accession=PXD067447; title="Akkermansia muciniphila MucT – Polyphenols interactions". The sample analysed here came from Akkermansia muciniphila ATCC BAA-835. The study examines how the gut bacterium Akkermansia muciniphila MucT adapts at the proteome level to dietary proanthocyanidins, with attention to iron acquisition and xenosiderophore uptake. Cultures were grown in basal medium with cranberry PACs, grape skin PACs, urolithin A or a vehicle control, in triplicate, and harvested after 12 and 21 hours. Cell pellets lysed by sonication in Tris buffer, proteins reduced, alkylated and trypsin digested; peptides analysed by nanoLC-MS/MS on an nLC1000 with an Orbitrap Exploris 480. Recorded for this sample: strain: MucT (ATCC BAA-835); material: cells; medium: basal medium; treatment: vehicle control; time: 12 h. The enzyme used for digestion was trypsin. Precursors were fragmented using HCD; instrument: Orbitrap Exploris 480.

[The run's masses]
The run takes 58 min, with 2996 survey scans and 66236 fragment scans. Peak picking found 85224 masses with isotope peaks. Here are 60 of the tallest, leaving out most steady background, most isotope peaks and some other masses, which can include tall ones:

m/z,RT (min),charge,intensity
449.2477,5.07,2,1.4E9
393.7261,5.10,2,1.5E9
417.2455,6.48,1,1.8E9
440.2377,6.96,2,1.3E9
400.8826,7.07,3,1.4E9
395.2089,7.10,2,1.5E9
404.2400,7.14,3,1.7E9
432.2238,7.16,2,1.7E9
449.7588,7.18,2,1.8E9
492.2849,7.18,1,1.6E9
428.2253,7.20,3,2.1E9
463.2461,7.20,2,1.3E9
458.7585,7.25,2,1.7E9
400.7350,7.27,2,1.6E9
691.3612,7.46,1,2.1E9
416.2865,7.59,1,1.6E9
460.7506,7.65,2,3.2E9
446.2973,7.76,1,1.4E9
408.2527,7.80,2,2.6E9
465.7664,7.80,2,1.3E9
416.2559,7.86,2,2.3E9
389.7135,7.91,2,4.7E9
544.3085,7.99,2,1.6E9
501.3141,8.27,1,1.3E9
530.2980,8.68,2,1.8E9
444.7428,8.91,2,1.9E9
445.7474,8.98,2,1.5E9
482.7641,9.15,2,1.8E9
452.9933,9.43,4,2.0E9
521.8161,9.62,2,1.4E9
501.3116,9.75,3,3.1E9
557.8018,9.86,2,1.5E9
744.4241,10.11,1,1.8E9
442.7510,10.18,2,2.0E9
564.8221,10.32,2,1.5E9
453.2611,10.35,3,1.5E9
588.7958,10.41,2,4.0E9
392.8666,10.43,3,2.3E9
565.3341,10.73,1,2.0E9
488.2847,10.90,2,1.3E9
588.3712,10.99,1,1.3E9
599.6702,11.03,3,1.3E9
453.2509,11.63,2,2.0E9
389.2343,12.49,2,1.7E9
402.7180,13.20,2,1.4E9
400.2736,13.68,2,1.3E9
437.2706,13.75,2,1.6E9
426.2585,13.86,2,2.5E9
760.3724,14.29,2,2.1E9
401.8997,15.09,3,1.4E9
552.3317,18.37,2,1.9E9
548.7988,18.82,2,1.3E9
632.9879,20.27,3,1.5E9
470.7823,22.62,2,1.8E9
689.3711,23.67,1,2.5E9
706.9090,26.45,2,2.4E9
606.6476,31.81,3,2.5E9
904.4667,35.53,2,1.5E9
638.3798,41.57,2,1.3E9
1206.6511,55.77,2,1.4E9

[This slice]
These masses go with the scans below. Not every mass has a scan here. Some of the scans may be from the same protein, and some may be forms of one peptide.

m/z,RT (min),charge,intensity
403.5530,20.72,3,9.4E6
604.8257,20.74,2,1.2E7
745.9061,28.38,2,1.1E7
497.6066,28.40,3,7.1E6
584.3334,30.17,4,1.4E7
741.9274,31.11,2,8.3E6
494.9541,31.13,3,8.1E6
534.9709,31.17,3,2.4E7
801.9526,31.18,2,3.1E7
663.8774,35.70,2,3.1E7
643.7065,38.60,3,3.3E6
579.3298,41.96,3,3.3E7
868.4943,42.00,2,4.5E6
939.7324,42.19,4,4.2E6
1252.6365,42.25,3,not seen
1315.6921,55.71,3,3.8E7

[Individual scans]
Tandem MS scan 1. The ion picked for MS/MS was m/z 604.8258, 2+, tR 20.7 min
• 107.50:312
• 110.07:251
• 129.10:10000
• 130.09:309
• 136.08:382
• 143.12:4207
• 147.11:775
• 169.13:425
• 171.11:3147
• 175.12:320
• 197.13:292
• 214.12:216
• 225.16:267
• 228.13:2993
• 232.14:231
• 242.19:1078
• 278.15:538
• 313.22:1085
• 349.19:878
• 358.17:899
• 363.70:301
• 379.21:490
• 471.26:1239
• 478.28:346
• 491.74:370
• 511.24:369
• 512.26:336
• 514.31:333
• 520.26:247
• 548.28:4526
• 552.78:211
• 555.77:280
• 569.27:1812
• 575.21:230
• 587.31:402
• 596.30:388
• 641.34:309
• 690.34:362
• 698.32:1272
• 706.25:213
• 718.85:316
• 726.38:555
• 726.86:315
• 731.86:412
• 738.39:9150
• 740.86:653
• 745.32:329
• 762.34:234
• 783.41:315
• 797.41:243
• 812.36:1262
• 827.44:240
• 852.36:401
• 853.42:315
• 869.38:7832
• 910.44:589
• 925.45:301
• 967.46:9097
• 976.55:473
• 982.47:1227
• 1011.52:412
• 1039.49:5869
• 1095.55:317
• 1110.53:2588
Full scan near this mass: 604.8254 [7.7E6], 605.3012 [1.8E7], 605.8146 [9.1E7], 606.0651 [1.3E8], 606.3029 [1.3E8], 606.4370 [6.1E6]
Call: LKGGDPYVFGR (0.99)
From: uroporphyrinogen-III C-methyltransferase (Amuc_0896, B2UQJ4)
Identified fragments:
• 107.50:312 n/a
• 110.07:251 n/a
• 129.10:10000 n/a
• 130.09:309 n/a
• 136.08:382 immonium Y
• 143.12:4207 n/a
• 147.11:775 n/a
• 169.13:425 n/a
• 171.11:3147 n/a
• 175.12:320 y1
• 197.13:292 n/a
• 214.12:216 n/a
• 225.16:267 b2-NH3
• 228.13:2993 n/a
• 232.14:231 y2
• 242.19:1078 b2
• 278.15:538 n/a
• 313.22:1085 n/a
• 349.19:878 n/a
• 358.17:899 internal KGGD
• 363.70:301 n/a
• 379.21:490 y3
• 471.26:1239 b5
• 478.28:346 y4
• 491.74:370 n/a
• 511.24:369 n/a
• 512.26:336 n/a
• 514.31:333 n/a
• 520.26:247 n/a
• 548.28:4526 y10++
• 552.78:211 n/a
• 555.77:280 n/a
• 569.27:1812 n/a
• 575.21:230 n/a
• 587.31:402 n/a
• 596.30:388 precursor-NH3++
• 641.34:309 y5
• 690.34:362 n/a
• 698.32:1272 n/a
• 706.25:213 n/a
• 718.85:316 n/a
• 726.38:555 n/a
• 726.86:315 n/a
• 731.86:412 n/a
• 738.39:9150 y6
• 740.86:653 n/a
• 745.32:329 n/a
• 762.34:234 n/a
• 783.41:315 n/a
• 797.41:243 n/a
• 812.36:1262 n/a
• 827.44:240 n/a
• 852.36:401 n/a
• 853.42:315 y7
• 869.38:7832 n/a
• 910.44:589 y8
• 925.45:301 n/a
• 967.46:9097 y9
• 976.55:473 n/a
• 982.47:1227 n/a
• 1011.52:412 n/a
• 1039.49:5869 n/a
• 1095.55:317 y10
• 1110.53:2588 n/a

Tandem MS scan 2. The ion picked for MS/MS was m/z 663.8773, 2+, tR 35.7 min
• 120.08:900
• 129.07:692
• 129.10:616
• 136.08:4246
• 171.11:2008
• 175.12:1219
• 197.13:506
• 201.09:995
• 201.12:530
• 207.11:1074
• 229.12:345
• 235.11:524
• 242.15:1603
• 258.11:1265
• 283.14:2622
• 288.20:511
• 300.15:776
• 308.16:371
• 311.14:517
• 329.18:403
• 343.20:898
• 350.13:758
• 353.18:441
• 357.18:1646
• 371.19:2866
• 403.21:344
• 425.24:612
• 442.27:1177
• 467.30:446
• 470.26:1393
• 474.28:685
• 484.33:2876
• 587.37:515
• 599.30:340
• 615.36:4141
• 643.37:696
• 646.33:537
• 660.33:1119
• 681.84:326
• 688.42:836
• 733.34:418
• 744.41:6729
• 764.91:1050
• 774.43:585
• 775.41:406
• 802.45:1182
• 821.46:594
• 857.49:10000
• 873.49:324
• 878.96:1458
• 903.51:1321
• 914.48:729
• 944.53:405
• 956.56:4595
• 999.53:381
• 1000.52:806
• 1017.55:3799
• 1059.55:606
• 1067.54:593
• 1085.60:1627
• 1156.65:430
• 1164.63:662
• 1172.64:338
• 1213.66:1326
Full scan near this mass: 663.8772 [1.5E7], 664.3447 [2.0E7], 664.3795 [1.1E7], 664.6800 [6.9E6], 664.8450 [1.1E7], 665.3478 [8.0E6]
Call: LGAEVLEMPVIR (0.99)
From: uroporphyrinogen-III C-methyltransferase (Amuc_0896, B2UQJ4)
Identified fragments:
• 120.08:900 n/a
• 129.07:692 internal GA
• 129.10:616 n/a
• 136.08:4246 n/a
• 171.11:2008 b2
• 175.12:1219 y1
• 197.13:506 internal PV
• 201.09:995 internal AE
• 201.12:530 internal EV-CO
• 207.11:1074 n/a
• 229.12:345 internal EV
• 235.11:524 n/a
• 242.15:1603 b3
• 258.11:1265 internal GAE
• 283.14:2622 n/a
• 288.20:511 y2
• 300.15:776 internal AEV
• 308.16:371 n/a
• 311.14:517 n/a
• 329.18:403 n/a
• 343.20:898 a4
• 350.13:758 n/a
• 353.18:441 b4-H2O
• 357.18:1646 internal GAEV
• 371.19:2866 b4
• 403.21:344 n/a
• 425.24:612 n/a
• 442.27:1177 a5
• 467.30:446 y4-NH3
• 470.26:1393 b5
• 474.28:685 n/a
• 484.33:2876 y4
• 587.37:515 n/a
• 599.30:340 n/a
• 615.36:4141 y5
• 643.37:696 n/a
• 646.33:537 n/a
• 660.33:1119 n/a
• 681.84:326 n/a
• 688.42:836 n/a
• 733.34:418 n/a
• 744.41:6729 y6
• 764.91:1050 n/a
• 774.43:585 n/a
• 775.41:406 n/a
• 802.45:1182 n/a
• 821.46:594 n/a
• 857.49:10000 y7
• 873.49:324 n/a
• 878.96:1458 n/a
• 903.51:1321 n/a
• 914.48:729 n/a
• 944.53:405 n/a
• 956.56:4595 y8
• 999.53:381 n/a
• 1000.52:806 n/a
• 1017.55:3799 n/a
• 1059.55:606 n/a
• 1067.54:593 n/a
• 1085.60:1627 y9
• 1156.65:430 y10
• 1164.63:662 n/a
• 1172.64:338 n/a
• 1213.66:1326 y11
Likely also present: YADLNELLDAVKKDNGGR (3+, m/z 664.35): b2 235.11, b3 350.13, y4 403.21, y6 646.33, y8 873.49, y9 944.53, y10 1059.55, y11 1172.64

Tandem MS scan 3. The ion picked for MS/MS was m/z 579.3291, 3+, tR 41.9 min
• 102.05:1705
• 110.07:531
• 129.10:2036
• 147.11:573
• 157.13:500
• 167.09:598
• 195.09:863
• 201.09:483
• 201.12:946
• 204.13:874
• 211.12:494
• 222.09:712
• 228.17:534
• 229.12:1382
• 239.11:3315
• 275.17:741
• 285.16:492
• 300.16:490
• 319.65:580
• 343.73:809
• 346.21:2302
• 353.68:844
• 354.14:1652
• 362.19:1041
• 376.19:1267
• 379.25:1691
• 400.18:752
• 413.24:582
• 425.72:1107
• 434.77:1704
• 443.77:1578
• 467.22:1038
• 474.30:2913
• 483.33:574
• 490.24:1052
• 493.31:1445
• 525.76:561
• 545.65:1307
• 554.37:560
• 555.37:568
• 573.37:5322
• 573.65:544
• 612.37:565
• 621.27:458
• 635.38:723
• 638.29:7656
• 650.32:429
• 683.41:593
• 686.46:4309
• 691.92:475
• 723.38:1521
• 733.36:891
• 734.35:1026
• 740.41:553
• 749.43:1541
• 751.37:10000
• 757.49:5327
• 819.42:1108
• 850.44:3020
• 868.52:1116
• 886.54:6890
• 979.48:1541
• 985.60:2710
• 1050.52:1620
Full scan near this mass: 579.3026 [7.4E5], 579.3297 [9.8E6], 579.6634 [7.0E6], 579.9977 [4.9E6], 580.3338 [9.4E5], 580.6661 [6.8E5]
Call: THDINGLVEAIVKAAGK (0.99)
From: uroporphyrinogen-III C-methyltransferase (Amuc_0896, B2UQJ4)
Identified fragments:
• 102.05:1705 immonium E
• 110.07:531 immonium H
• 129.10:2036 y1-H2O
• 147.11:573 y1
• 157.13:500 n/a
• 167.09:598 n/a
• 195.09:863 n/a
• 201.09:483 internal EA
• 201.12:946 internal DI-CO
• 204.13:874 y2
• 211.12:494 a2
• 222.09:712 n/a
• 228.17:534 internal VK
• 229.12:1382 internal DI
• 239.11:3315 b2
• 275.17:741 y3
• 285.16:492 internal ING
• 300.16:490 internal VEA
• 319.65:580 b6++
• 343.73:809 y7++
• 346.21:2302 y4
• 353.68:844 n/a
• 354.14:1652 b3
• 362.19:1041 n/a
• 376.19:1267 b7++
• 379.25:1691 y8++
• 400.18:752 internal DING
• 413.24:582 internal LVEA
• 425.72:1107 b8++
• 434.77:1704 y9-H2O++
• 443.77:1578 y9++
• 467.22:1038 b4
• 474.30:2913 y5
• 483.33:574 n/a
• 490.24:1052 b9++
• 493.31:1445 y10++
• 525.76:561 b10++
• 545.65:1307 y16+++
• 554.37:560 n/a
• 555.37:568 n/a
• 573.37:5322 y6
• 573.65:544 precursor-NH3+++
• 612.37:565 n/a
• 621.27:458 b6-NH3
• 635.38:723 y13++
• 638.29:7656 b6
• 650.32:429 n/a
• 683.41:593 y14-NH3++
• 686.46:4309 y7
• 691.92:475 y14++
• 723.38:1521 a7
• 733.36:891 b7-H2O
• 734.35:1026 n/a
• 740.41:553 n/a
• 749.43:1541 y15++
• 751.37:10000 b7
• 757.49:5327 y8
• 819.42:1108 n/a
• 850.44:3020 b8
• 868.52:1116 y9-H2O
• 886.54:6890 y9
• 979.48:1541 b9
• 985.60:2710 y10
• 1050.52:1620 b10

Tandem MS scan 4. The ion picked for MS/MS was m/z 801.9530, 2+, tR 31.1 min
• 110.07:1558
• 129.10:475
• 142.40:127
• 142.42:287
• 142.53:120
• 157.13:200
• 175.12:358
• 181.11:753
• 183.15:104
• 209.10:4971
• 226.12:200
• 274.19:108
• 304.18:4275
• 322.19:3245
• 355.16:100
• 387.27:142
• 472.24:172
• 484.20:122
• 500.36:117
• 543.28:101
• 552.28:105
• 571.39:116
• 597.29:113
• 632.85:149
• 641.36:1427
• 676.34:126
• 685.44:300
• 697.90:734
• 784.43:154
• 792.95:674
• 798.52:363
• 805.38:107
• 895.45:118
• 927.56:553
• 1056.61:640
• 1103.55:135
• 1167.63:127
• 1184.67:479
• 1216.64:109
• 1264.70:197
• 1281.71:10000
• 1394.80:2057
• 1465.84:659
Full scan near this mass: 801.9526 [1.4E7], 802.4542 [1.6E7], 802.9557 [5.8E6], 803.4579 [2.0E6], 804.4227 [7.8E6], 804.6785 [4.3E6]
Call: HALPQEEINALLVR (0.99)
From: uroporphyrinogen-III C-methyltransferase (Amuc_0896, B2UQJ4)
Identified fragments:
• 110.07:1558 immonium H
• 129.10:475 n/a
• 142.40:127 n/a
• 142.42:287 n/a
• 142.53:120 n/a
• 157.13:200 n/a
• 175.12:358 y1
• 181.11:753 a2
• 183.15:104 n/a
• 209.10:4971 b2
• 226.12:200 internal PQ
• 274.19:108 y2
• 304.18:4275 b3-H2O
• 322.19:3245 b3
• 355.16:100 internal PQE
• 387.27:142 y3
• 472.24:172 n/a
• 484.20:122 internal PQEE
• 500.36:117 y4
• 543.28:101 b10-H2O++
• 552.28:105 b10++
• 571.39:116 y5
• 597.29:113 internal PQEEI
• 632.85:149 y11-NH3++
• 641.36:1427 y11++
• 676.34:126 b6
• 685.44:300 y6
• 697.90:734 y12++
• 784.43:154 n/a
• 792.95:674 precursor-H2O++
• 798.52:363 y7
• 805.38:107 b7
• 895.45:118 n/a
• 927.56:553 y8
• 1056.61:640 y9
• 1103.55:135 b10
• 1167.63:127 y10-NH3
• 1184.67:479 y10
• 1216.64:109 b11
• 1264.70:197 y11-NH3
• 1281.71:10000 y11
• 1394.80:2057 y12
• 1465.84:659 y13

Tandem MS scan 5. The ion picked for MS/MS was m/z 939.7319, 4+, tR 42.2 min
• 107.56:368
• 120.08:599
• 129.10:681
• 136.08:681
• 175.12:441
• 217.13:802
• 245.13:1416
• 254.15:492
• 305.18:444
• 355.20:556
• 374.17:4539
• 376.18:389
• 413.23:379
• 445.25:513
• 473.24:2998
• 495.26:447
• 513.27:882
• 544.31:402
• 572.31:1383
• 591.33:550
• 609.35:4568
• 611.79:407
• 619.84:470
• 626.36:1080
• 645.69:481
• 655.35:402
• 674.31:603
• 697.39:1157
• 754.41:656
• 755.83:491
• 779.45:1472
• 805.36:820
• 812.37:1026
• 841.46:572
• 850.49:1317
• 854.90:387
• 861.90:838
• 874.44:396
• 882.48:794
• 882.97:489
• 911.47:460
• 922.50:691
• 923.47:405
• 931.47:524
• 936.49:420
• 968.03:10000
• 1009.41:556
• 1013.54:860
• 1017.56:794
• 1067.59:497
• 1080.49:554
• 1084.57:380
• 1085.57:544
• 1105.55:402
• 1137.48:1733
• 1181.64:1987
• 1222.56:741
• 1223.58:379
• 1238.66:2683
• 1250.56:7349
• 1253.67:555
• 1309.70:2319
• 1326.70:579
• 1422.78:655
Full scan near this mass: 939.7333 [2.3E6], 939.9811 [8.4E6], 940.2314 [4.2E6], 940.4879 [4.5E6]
Call: GGEEADALHEAGIPFEVVPGVTSAIAGPAYAGIPVTHR (0.90)
From: uroporphyrinogen-III C-methyltransferase (Amuc_0896, B2UQJ4)
Identified fragments:
• 107.56:368 n/a
• 120.08:599 immonium F
• 129.10:681 n/a
• 136.08:681 immonium Y
• 175.12:441 y1
• 217.13:802 internal PF-CO
• 245.13:1416 internal PF
• 254.15:492 internal VPG
• 305.18:444 y5++
• 355.20:556 internal PGVT
• 374.17:4539 internal PFE
• 376.18:389 n/a
• 413.23:379 y3
• 445.25:513 n/a
• 473.24:2998 internal PFEV
• 495.26:447 n/a
• 513.27:882 internal PGVTSA
• 544.31:402 n/a
• 572.31:1383 internal PFEVV
• 591.33:550 y11++
• 609.35:4568 y5
• 611.79:407 n/a
• 619.84:470 y12++
• 626.36:1080 n/a
• 645.69:481 y20+++
• 655.35:402 y13++
• 674.31:603 b14++
• 697.39:1157 n/a
• 754.41:656 n/a
• 755.83:491 n/a
• 779.45:1472 y7
• 805.36:820 n/a
• 812.37:1026 b16++
• 841.46:572 y17++
• 850.49:1317 y8
• 854.90:387 n/a
• 861.90:838 b17++
• 874.44:396 n/a
• 882.48:794 y18-NH3++
• 882.97:489 n/a
• 911.47:460 n/a
• 922.50:691 n/a
• 923.47:405 n/a
• 931.47:524 n/a
• 936.49:420 n/a
• 968.03:10000 y20++
• 1009.41:556 n/a
• 1013.54:860 n/a
• 1017.56:794 y21++
• 1067.59:497 n/a
• 1080.49:554 n/a
• 1084.57:380 n/a
• 1085.57:544 n/a
• 1105.55:402 n/a
• 1137.48:1733 b12
• 1181.64:1987 y11
• 1222.56:741 a13
• 1223.58:379 n/a
• 1238.66:2683 y12
• 1250.56:7349 b13
• 1253.67:555 y25++
• 1309.70:2319 y13
• 1326.70:579 n/a
• 1422.78:655 y14

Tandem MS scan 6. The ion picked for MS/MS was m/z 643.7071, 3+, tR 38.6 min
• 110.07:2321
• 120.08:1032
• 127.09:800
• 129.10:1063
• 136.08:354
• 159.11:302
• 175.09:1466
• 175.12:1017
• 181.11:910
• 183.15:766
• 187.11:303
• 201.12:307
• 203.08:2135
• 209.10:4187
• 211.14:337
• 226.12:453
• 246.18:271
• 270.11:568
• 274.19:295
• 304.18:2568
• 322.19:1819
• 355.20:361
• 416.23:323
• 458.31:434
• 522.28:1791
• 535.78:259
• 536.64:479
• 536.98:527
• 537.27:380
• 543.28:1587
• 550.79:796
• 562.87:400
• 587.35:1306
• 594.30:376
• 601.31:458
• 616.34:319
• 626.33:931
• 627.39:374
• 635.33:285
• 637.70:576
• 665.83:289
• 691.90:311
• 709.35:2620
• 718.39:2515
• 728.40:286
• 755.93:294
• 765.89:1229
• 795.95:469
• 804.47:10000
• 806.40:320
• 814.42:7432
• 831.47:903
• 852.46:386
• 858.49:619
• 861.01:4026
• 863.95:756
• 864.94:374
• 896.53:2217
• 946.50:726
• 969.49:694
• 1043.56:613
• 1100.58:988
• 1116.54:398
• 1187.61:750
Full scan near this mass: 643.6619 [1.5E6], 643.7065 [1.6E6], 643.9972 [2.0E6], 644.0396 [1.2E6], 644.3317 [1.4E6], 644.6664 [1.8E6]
Relative to scan 4, the neutral mass is about 326.21 Da heavier. Recurring here: that scan's b2, b3 and y1. Shifted by that mass, divided by the ion's charge: that scan's y11++ to 804.47 (y14++ here), y12++ to 861.01 (y15++ here).
Call: HALPQEEINALLVRLGR (0.99)
From: uroporphyrinogen-III C-methyltransferase (Amuc_0896, B2UQJ4)
Identified fragments:
• 110.07:2321 immonium H
• 120.08:1032 n/a
• 127.09:800 n/a
• 129.10:1063 n/a
• 136.08:354 n/a
• 159.11:302 n/a
• 175.09:1466 n/a
• 175.12:1017 y1
• 181.11:910 a2
• 183.15:766 internal LP-CO
• 187.11:303 n/a
• 201.12:307 n/a
• 203.08:2135 n/a
• 209.10:4187 b2
• 211.14:337 internal LP
• 226.12:453 internal PQ
• 246.18:271 n/a
• 270.11:568 n/a
• 274.19:295 n/a
• 304.18:2568 b3-H2O
• 322.19:1819 b3
• 355.20:361 n/a
• 416.23:323 n/a
• 458.31:434 n/a
• 522.28:1791 n/a
• 535.78:259 n/a
• 536.64:479 y14+++
• 536.98:527 y14+++ isotope
• 537.27:380 n/a
• 543.28:1587 n/a
• 550.79:796 n/a
• 562.87:400 y10++
• 587.35:1306 n/a
• 594.30:376 n/a
• 601.31:458 n/a
• 616.34:319 n/a
• 626.33:931 n/a
• 627.39:374 y11++
• 635.33:285 n/a
• 637.70:576 precursor-H2O+++
• 665.83:289 n/a
• 691.90:311 y12++
• 709.35:2620 n/a
• 718.39:2515 n/a
• 728.40:286 n/a
• 755.93:294 y13++
• 765.89:1229 n/a
• 795.95:469 y14-NH3++
• 804.47:10000 y14++
• 806.40:320 n/a
• 814.42:7432 n/a
• 831.47:903 n/a
• 852.46:386 n/a
• 858.49:619 n/a
• 861.01:4026 y15++
• 863.95:756 n/a
• 864.94:374 n/a
• 896.53:2217 y16++
• 946.50:726 n/a
• 969.49:694 n/a
• 1043.56:613 n/a
• 1100.58:988 n/a
• 1116.54:398 n/a
• 1187.61:750 n/a
Likely also present: VSGPDLMEALVR (2+, m/z 643.84): b2 187.11, y2 274.19, y4 458.31, y5 587.35, y6 718.39, y7 831.47, y8 946.50, y9 1043.56, y10 1100.58, y11 1187.61

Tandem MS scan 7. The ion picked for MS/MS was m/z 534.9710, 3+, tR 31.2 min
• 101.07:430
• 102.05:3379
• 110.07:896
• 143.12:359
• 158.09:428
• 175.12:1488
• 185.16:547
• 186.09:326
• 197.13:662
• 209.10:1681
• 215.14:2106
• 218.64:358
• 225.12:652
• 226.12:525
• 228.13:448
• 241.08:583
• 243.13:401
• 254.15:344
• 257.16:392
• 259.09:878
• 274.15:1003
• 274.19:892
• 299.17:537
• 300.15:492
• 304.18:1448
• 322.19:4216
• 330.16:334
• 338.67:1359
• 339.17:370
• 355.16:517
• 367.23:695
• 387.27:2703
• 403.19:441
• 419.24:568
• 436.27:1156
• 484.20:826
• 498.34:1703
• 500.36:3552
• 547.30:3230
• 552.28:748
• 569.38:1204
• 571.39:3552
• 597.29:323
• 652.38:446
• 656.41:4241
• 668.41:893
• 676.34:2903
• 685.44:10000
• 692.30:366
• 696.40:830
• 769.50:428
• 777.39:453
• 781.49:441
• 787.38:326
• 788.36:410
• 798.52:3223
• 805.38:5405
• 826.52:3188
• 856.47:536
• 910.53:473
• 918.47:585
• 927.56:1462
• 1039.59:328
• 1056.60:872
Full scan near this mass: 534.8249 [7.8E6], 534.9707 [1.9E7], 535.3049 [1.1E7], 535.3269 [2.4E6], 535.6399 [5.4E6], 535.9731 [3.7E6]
Same neutral mass as scan 4, in a different charge state and at about the same time. Recurring here: that scan's y2, y3, y4, y5, y6, y7, y8 and y9.
Call: HALPQEEINALLVR (0.99)
From: uroporphyrinogen-III C-methyltransferase (Amuc_0896, B2UQJ4)
Identified fragments:
• 101.07:430 immonium Q
• 102.05:3379 immonium E
• 110.07:896 immonium H
• 143.12:359 n/a
• 158.09:428 y1-NH3
• 175.12:1488 y1
• 185.16:547 n/a
• 186.09:326 internal NA
• 197.13:662 n/a
• 209.10:1681 b2
• 215.14:2106 n/a
• 218.64:358 n/a
• 225.12:652 n/a
• 226.12:525 internal PQ
• 228.13:448 internal IN
• 241.08:583 internal EE-H2O
• 243.13:401 n/a
• 254.15:344 n/a
• 257.16:392 y2-NH3
• 259.09:878 internal EE
• 274.15:1003 b5++
• 274.19:892 y2
• 299.17:537 internal INA
• 300.15:492 n/a
• 304.18:1448 b3-H2O
• 322.19:4216 b3
• 330.16:334 b6-NH3++
• 338.67:1359 b6++
• 339.17:370 n/a
• 355.16:517 internal PQE
• 367.23:695 n/a
• 387.27:2703 y3
• 403.19:441 b7++
• 419.24:568 b4
• 436.27:1156 n/a
• 484.20:826 internal PQEE
• 498.34:1703 n/a
• 500.36:3552 y4
• 547.30:3230 b5
• 552.28:748 b10++
• 569.38:1204 n/a
• 571.39:3552 y5
• 597.29:323 internal PQEEI
• 652.38:446 n/a
• 656.41:4241 n/a
• 668.41:893 y6-NH3
• 676.34:2903 b6
• 685.44:10000 y6
• 692.30:366 n/a
• 696.40:830 n/a
• 769.50:428 n/a
• 777.39:453 a7
• 781.49:441 y7-NH3
• 787.38:326 b7-H2O
• 788.36:410 b7-NH3
• 798.52:3223 y7
• 805.38:5405 b7
• 826.52:3188 n/a
• 856.47:536 n/a
• 910.53:473 y8-NH3
• 918.47:585 b8
• 927.56:1462 y8
• 1039.59:328 n/a
• 1056.60:872 y9
Likely also present: ELGLSAPILR (2+, m/z 534.83): b2 243.13, b3 300.15, y4 498.34, y5 569.38, y6 656.41, y8 826.52

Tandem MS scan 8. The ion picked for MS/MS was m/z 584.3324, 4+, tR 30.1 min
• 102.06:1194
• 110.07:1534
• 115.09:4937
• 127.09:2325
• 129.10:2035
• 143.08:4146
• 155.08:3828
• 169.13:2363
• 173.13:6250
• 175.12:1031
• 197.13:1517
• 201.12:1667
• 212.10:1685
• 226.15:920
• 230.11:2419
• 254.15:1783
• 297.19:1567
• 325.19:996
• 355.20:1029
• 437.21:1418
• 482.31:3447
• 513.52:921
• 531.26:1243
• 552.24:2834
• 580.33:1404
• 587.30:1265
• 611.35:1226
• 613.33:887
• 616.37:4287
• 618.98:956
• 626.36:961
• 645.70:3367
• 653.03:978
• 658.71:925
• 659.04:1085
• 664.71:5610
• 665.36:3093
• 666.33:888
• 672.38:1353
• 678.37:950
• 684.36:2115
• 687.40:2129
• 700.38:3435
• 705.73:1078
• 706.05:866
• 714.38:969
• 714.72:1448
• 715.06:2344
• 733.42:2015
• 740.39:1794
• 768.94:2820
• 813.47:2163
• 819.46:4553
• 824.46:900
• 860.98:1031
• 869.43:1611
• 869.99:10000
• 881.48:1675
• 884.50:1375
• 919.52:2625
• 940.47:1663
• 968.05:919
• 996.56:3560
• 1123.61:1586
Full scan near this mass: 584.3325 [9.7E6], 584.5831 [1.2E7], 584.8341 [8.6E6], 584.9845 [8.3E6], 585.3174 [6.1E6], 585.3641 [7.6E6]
Call: AASIGPVTTATLKELGHAPSITAK (0.99)
From: uroporphyrinogen-III C-methyltransferase (Amuc_0896, B2UQJ4)
Identified fragments:
• 102.06:1194 immonium E
• 110.07:1534 immonium H
• 115.09:4937 a2
• 127.09:2325 internal GP-CO
• 129.10:2035 y1-H2O
• 143.08:4146 b2
• 155.08:3828 internal GP
• 169.13:2363 internal PV-CO
• 173.13:6250 n/a
• 175.12:1031 n/a
• 197.13:1517 internal PV
• 201.12:1667 y2-NH3
• 212.10:1685 b3-H2O
• 226.15:920 n/a
• 230.11:2419 b3
• 254.15:1783 internal GPV
• 297.19:1567 n/a
• 325.19:996 b4-H2O
• 355.20:1029 internal SIGP
• 437.21:1418 internal ELGH
• 482.31:3447 n/a
• 513.52:921 n/a
• 531.26:1243 n/a
• 552.24:2834 n/a
• 580.33:1404 y17+++
• 587.30:1265 n/a
• 611.35:1226 n/a
• 613.33:887 n/a
• 616.37:4287 y6
• 618.98:956 n/a
• 626.36:961 y12++
• 645.70:3367 y19+++
• 653.03:978 n/a
• 658.71:925 n/a
• 659.04:1085 n/a
• 664.71:5610 y20+++
• 665.36:3093 n/a
• 666.33:888 n/a
• 672.38:1353 n/a
• 678.37:950 n/a
• 684.36:2115 n/a
• 687.40:2129 y7
• 700.38:3435 n/a
• 705.73:1078 n/a
• 706.05:866 n/a
• 714.38:969 n/a
• 714.72:1448 n/a
• 715.06:2344 n/a
• 733.42:2015 y14++
• 740.39:1794 n/a
• 768.94:2820 y15++
• 813.47:2163 n/a
• 819.46:4553 y16++
• 824.46:900 y8
• 860.98:1031 y17-H2O++
• 869.43:1611 n/a
• 869.99:10000 y17++
• 881.48:1675 y9
• 884.50:1375 n/a
• 919.52:2625 y18++
• 940.47:1663 n/a
• 968.05:919 y19++
• 996.56:3560 y20++
• 1123.61:1586 y11
Likely also present: VRAMEILAEEEPLPR (3+, m/z 584.98): y1 175.12, y4 482.31, b5 587.30, y5 611.35, b6 700.38, y6 740.39, b7 813.47, y7 869.43, b8 884.50, y8 940.47

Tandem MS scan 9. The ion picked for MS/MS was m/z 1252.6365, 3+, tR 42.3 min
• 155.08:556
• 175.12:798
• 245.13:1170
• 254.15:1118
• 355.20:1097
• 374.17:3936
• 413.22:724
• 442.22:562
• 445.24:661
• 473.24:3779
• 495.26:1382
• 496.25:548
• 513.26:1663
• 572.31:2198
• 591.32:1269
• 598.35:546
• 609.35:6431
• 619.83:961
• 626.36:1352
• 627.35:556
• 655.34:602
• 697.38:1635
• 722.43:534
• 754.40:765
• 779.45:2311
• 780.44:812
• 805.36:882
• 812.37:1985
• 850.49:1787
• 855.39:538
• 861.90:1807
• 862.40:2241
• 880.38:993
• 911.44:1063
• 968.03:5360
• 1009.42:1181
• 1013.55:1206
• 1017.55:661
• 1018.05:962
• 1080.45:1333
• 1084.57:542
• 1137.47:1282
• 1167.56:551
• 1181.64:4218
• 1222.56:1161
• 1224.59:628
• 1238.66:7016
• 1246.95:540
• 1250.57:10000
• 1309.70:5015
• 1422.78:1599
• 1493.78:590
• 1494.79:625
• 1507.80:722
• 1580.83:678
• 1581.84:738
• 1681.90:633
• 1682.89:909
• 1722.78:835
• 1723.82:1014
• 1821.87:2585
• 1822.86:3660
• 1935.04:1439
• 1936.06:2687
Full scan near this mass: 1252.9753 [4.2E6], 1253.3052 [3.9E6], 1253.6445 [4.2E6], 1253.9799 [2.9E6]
Same neutral mass as scan 5, at another charge and at about the same time. The peaks in common include that scan's y11++, y12, y12++, y13, y13++, y14, y20++ and y21++.
Call: GGEEADALHEAGIPFEVVPGVTSAIAGPAYAGIPVTHR (0.99)
From: uroporphyrinogen-III C-methyltransferase (Amuc_0896, B2UQJ4)
Identified fragments:
• 155.08:556 internal PG
• 175.12:798 y1
• 245.13:1170 internal PF
• 254.15:1118 internal VPG
• 355.20:1097 internal PGVT
• 374.17:3936 internal PFE
• 413.22:724 y3
• 442.22:562 n/a
• 445.24:661 n/a
• 473.24:3779 internal PFEV
• 495.26:1382 n/a
• 496.25:548 n/a
• 513.26:1663 internal PGVTSA
• 572.31:2198 internal PFEVV
• 591.32:1269 y11++
• 598.35:546 n/a
• 609.35:6431 y5
• 619.83:961 y12++
• 626.36:1352 n/a
• 627.35:556 n/a
• 655.34:602 y13++
• 697.38:1635 n/a
• 722.43:534 y6
• 754.40:765 n/a
• 779.45:2311 y7
• 780.44:812 n/a
• 805.36:882 n/a
• 812.37:1985 b16++
• 850.49:1787 y8
• 855.39:538 n/a
• 861.90:1807 b17++
• 862.40:2241 b17++ isotope
• 880.38:993 b9
• 911.44:1063 b18++
• 968.03:5360 y20++
• 1009.42:1181 b10
• 1013.55:1206 y9
• 1017.55:661 y21++
• 1018.05:962 y21++ isotope
• 1080.45:1333 b11
• 1084.57:542 y10
• 1137.47:1282 b12
• 1167.56:551 b24++
• 1181.64:4218 y11
• 1222.56:1161 n/a
• 1224.59:628 n/a
• 1238.66:7016 y12
• 1246.95:540 precursor-NH3+++
• 1250.57:10000 b13
• 1309.70:5015 y13
• 1422.78:1599 y14
• 1493.78:590 n/a
• 1494.79:625 n/a
• 1507.80:722 n/a
• 1580.83:678 y16
• 1581.84:738 y16 isotope
• 1681.90:633 y17
• 1682.89:909 n/a
• 1722.78:835 b17
• 1723.82:1014 n/a
• 1821.87:2585 b18
• 1822.86:3660 n/a
• 1935.04:1439 y20
• 1936.06:2687 y20 isotope

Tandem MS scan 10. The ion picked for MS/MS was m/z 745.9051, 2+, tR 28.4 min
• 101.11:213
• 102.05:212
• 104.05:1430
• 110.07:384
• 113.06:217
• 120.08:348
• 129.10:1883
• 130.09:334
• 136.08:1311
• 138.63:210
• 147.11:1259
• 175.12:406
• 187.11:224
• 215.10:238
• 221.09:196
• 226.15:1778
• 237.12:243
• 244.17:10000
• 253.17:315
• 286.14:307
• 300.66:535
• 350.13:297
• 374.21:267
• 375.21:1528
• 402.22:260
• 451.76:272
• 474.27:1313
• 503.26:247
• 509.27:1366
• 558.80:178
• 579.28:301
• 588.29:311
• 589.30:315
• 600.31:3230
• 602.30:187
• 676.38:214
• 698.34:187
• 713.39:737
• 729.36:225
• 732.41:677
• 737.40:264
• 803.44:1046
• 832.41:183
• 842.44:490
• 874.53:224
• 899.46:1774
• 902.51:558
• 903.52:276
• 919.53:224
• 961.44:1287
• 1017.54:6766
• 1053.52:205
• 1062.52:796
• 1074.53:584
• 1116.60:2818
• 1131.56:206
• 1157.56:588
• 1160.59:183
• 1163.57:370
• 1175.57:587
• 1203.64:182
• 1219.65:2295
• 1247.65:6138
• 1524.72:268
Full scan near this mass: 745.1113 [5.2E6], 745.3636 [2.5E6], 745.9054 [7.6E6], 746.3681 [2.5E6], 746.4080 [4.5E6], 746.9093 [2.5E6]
Call: LREYGLAVDVMPK (0.99)
From: uroporphyrinogen-III C-methyltransferase (Amuc_0896, B2UQJ4)
Identified fragments:
• 101.11:213 immonium K
• 102.05:212 immonium E
• 104.05:1430 immonium M
• 110.07:384 n/a
• 113.06:217 n/a
• 120.08:348 n/a
• 129.10:1883 y1-H2O
• 130.09:334 y1-NH3
• 136.08:1311 immonium Y
• 138.63:210 n/a
• 147.11:1259 y1
• 175.12:406 n/a
• 187.11:224 internal VD-CO
• 215.10:238 internal VD
• 221.09:196 internal YG
• 226.15:1778 y2-H2O
• 237.12:243 n/a
• 244.17:10000 y2
• 253.17:315 b2-NH3
• 286.14:307 internal AVD
• 300.66:535 n/a
• 350.13:297 internal EYG
• 374.21:267 n/a
• 375.21:1528 y3
• 402.22:260 b7++
• 451.76:272 b8++
• 474.27:1313 y4
• 503.26:247 n/a
• 509.27:1366 b9++
• 558.80:178 b10++
• 579.28:301 n/a
• 588.29:311 n/a
• 589.30:315 y5
• 600.31:3230 n/a
• 602.30:187 b5-NH3
• 676.38:214 n/a
• 698.34:187 n/a
• 713.39:737 n/a
• 729.36:225 n/a
• 732.41:677 b6
• 737.40:264 precursor-NH3++
• 803.44:1046 b7
• 832.41:183 n/a
• 842.44:490 n/a
• 874.53:224 n/a
• 899.46:1774 n/a
• 902.51:558 b8
• 903.52:276 n/a
• 919.53:224 n/a
• 961.44:1287 n/a
• 1017.54:6766 b9
• 1053.52:205 n/a
• 1062.52:796 n/a
• 1074.53:584 n/a
• 1116.60:2818 b10
• 1131.56:206 n/a
• 1157.56:588 n/a
• 1160.59:183 n/a
• 1163.57:370 n/a
• 1175.57:587 n/a
• 1203.64:182 n/a
• 1219.65:2295 a11
• 1247.65:6138 b11
• 1524.72:268 n/a

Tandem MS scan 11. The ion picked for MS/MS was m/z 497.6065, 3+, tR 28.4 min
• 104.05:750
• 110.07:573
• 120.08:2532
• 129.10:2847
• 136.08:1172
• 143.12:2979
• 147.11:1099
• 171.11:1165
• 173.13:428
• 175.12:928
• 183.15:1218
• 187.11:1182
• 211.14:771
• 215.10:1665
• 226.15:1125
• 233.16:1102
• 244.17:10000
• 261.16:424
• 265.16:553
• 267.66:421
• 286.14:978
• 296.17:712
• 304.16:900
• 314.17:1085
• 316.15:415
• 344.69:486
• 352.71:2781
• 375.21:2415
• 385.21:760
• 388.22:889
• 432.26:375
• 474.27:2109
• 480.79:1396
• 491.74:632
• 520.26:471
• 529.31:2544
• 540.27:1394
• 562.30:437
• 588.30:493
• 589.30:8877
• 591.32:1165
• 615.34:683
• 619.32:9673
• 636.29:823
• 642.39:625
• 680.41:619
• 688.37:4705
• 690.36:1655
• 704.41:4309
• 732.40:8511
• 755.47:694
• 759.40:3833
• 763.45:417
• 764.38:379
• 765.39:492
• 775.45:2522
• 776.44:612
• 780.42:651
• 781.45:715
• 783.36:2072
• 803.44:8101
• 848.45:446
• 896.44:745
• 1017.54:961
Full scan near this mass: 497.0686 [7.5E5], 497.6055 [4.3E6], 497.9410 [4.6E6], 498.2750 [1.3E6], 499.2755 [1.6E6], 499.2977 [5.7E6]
Same neutral mass as scan 10, at another charge and at about the same time. Recurring here: that scan's b6, b7, b9, y1, y2, y3, y4 and y5.
Call: LREYGLAVDVMPK (0.99)
From: uroporphyrinogen-III C-methyltransferase (Amuc_0896, B2UQJ4)
Identified fragments:
• 104.05:750 immonium M
• 110.07:573 n/a
• 120.08:2532 n/a
• 129.10:2847 y1-H2O
• 136.08:1172 immonium Y
• 143.12:2979 internal GL-CO
• 147.11:1099 y1
• 171.11:1165 internal GL
• 173.13:428 n/a
• 175.12:928 n/a
• 183.15:1218 n/a
• 187.11:1182 internal VD-CO
• 211.14:771 n/a
• 215.10:1665 internal VD
• 226.15:1125 y2-H2O
• 233.16:1102 n/a
• 244.17:10000 y2
• 261.16:424 n/a
• 265.16:553 n/a
• 267.66:421 n/a
• 286.14:978 internal AVD
• 296.17:712 n/a
• 304.16:900 n/a
• 314.17:1085 internal VDV
• 316.15:415 n/a
• 344.69:486 y6++
• 352.71:2781 n/a
• 375.21:2415 y3
• 385.21:760 internal AVDV
• 388.22:889 n/a
• 432.26:375 n/a
• 474.27:2109 y4
• 480.79:1396 n/a
• 491.74:632 n/a
• 520.26:471 n/a
• 529.31:2544 n/a
• 540.27:1394 n/a
• 562.30:437 b4
• 588.30:493 n/a
• 589.30:8877 y5
• 591.32:1165 a5
• 615.34:683 n/a
• 619.32:9673 b5
• 636.29:823 n/a
• 642.39:625 n/a
• 680.41:619 n/a
• 688.37:4705 y6
• 690.36:1655 n/a
• 704.41:4309 a6
• 732.40:8511 b6
• 755.47:694 n/a
• 759.40:3833 y7
• 763.45:417 n/a
• 764.38:379 n/a
• 765.39:492 n/a
• 775.45:2522 a7
• 776.44:612 n/a
• 780.42:651 n/a
• 781.45:715 n/a
• 783.36:2072 n/a
• 803.44:8101 b7
• 848.45:446 n/a
• 896.44:745 n/a
• 1017.54:961 b9

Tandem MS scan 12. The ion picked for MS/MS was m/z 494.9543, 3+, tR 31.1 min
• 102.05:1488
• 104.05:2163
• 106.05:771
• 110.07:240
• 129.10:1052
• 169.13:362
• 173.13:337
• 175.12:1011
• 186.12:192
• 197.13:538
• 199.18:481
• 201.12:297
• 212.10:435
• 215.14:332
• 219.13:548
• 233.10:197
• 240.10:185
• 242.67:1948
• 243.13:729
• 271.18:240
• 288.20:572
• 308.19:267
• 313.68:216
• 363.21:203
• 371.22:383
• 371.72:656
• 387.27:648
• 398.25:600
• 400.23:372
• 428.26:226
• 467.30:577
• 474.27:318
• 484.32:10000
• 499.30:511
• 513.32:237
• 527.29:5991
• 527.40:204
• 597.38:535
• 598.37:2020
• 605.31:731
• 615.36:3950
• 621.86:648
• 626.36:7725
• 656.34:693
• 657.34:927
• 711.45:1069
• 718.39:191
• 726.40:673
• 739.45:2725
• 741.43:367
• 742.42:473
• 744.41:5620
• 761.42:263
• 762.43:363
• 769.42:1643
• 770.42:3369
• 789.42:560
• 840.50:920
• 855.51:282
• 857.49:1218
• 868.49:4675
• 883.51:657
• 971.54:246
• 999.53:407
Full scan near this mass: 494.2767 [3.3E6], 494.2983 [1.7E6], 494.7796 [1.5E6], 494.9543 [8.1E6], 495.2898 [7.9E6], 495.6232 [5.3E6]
Against scan 2, this peptide measures about 156.10 Da heavier. Shared peaks include scan 2's y1, y2, y4, y5, y6 and y7. Shifted by that mass: scan 2's b3 to 398.25 (b4 here), b4 to 527.29 (b5 here), b5 to 626.36 (b6 here).
Call: RLGAEVLEMPVIR (0.99)
From: uroporphyrinogen-III C-methyltransferase (Amuc_0896, B2UQJ4)
Identified fragments:
• 102.05:1488 immonium E
• 104.05:2163 immonium M
• 106.05:771 n/a
• 110.07:240 n/a
• 129.10:1052 n/a
• 169.13:362 internal PV-CO
• 173.13:337 n/a
• 175.12:1011 y1
• 186.12:192 n/a
• 197.13:538 internal PV
• 199.18:481 n/a
• 201.12:297 n/a
• 212.10:435 n/a
• 215.14:332 internal LE-CO
• 219.13:548 n/a
• 233.10:197 n/a
• 240.10:185 n/a
• 242.67:1948 y4++
• 243.13:729 internal LE
• 271.18:240 y2-NH3
• 288.20:572 y2
• 308.19:267 y5++
• 313.68:216 b6++
• 363.21:203 n/a
• 371.22:383 n/a
• 371.72:656 n/a
• 387.27:648 y3
• 398.25:600 b4
• 400.23:372 n/a
• 428.26:226 n/a
• 467.30:577 y4-NH3
• 474.27:318 n/a
• 484.32:10000 y4
• 499.30:511 a5
• 513.32:237 n/a
• 527.29:5991 b5
• 527.40:204 n/a
• 597.38:535 n/a
• 598.37:2020 a6
• 605.31:731 n/a
• 615.36:3950 y5
• 621.86:648 n/a
• 626.36:7725 b6
• 656.34:693 n/a
• 657.34:927 n/a
• 711.45:1069 a7
• 718.39:191 n/a
• 726.40:673 y6-H2O
• 739.45:2725 b7
• 741.43:367 n/a
• 742.42:473 n/a
• 744.41:5620 y6
• 761.42:263 n/a
• 762.43:363 n/a
• 769.42:1643 n/a
• 770.42:3369 n/a
• 789.42:560 n/a
• 840.50:920 a8
• 855.51:282 n/a
• 857.49:1218 y7
• 868.49:4675 b8
• 883.51:657 n/a
• 971.54:246 n/a
• 999.53:407 b9

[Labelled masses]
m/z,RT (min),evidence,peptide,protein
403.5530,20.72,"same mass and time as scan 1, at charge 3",LKGGDPYVFGR,uroporphyrinogen-III C-methyltransferase (B2UQJ4)
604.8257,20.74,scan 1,LKGGDPYVFGR,uroporphyrinogen-III C-methyltransferase (B2UQJ4)
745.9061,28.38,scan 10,LREYGLAVDVMPK,uroporphyrinogen-III C-methyltransferase (B2UQJ4)
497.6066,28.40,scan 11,LREYGLAVDVMPK,uroporphyrinogen-III C-methyltransferase (B2UQJ4)
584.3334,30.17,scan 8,AASIGPVTTATLKELGHAPSITAK,uroporphyrinogen-III C-methyltransferase (B2UQJ4)
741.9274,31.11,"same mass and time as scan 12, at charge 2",RLGAEVLEMPVIR,uroporphyrinogen-III C-methyltransferase (B2UQJ4)
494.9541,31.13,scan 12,RLGAEVLEMPVIR,uroporphyrinogen-III C-methyltransferase (B2UQJ4)
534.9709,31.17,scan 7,HALPQEEINALLVR,uroporphyrinogen-III C-methyltransferase (B2UQJ4)
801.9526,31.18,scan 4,HALPQEEINALLVR,uroporphyrinogen-III C-methyltransferase (B2UQJ4)
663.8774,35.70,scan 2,LGAEVLEMPVIR,uroporphyrinogen-III C-methyltransferase (B2UQJ4)
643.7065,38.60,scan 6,HALPQEEINALLVRLGR,uroporphyrinogen-III C-methyltransferase (B2UQJ4)
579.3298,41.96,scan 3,THDINGLVEAIVKAAGK,uroporphyrinogen-III C-methyltransferase (B2UQJ4)
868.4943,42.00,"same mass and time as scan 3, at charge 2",THDINGLVEAIVKAAGK,uroporphyrinogen-III C-methyltransferase (B2UQJ4)
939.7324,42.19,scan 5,GGEEADALHEAGIPFEVVPGVTSAIAGPAYAGIPVTHR,uroporphyrinogen-III C-methyltransferase (B2UQJ4)
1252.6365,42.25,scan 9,GGEEADALHEAGIPFEVVPGVTSAIAGPAYAGIPVTHR,uroporphyrinogen-III C-methyltransferase (B2UQJ4)
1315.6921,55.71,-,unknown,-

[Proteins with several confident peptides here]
- Scans 1, 2, 3, 4, 5, 6, 7, 8, 9, 10, 11 and 12: 9 peptides of uroporphyrinogen-III C-methyltransferase (Amuc_0896, B2UQJ4). These scans cover residues 63-79, 87-135, 275-287, 351-363 and 466-506 of its 506 residues.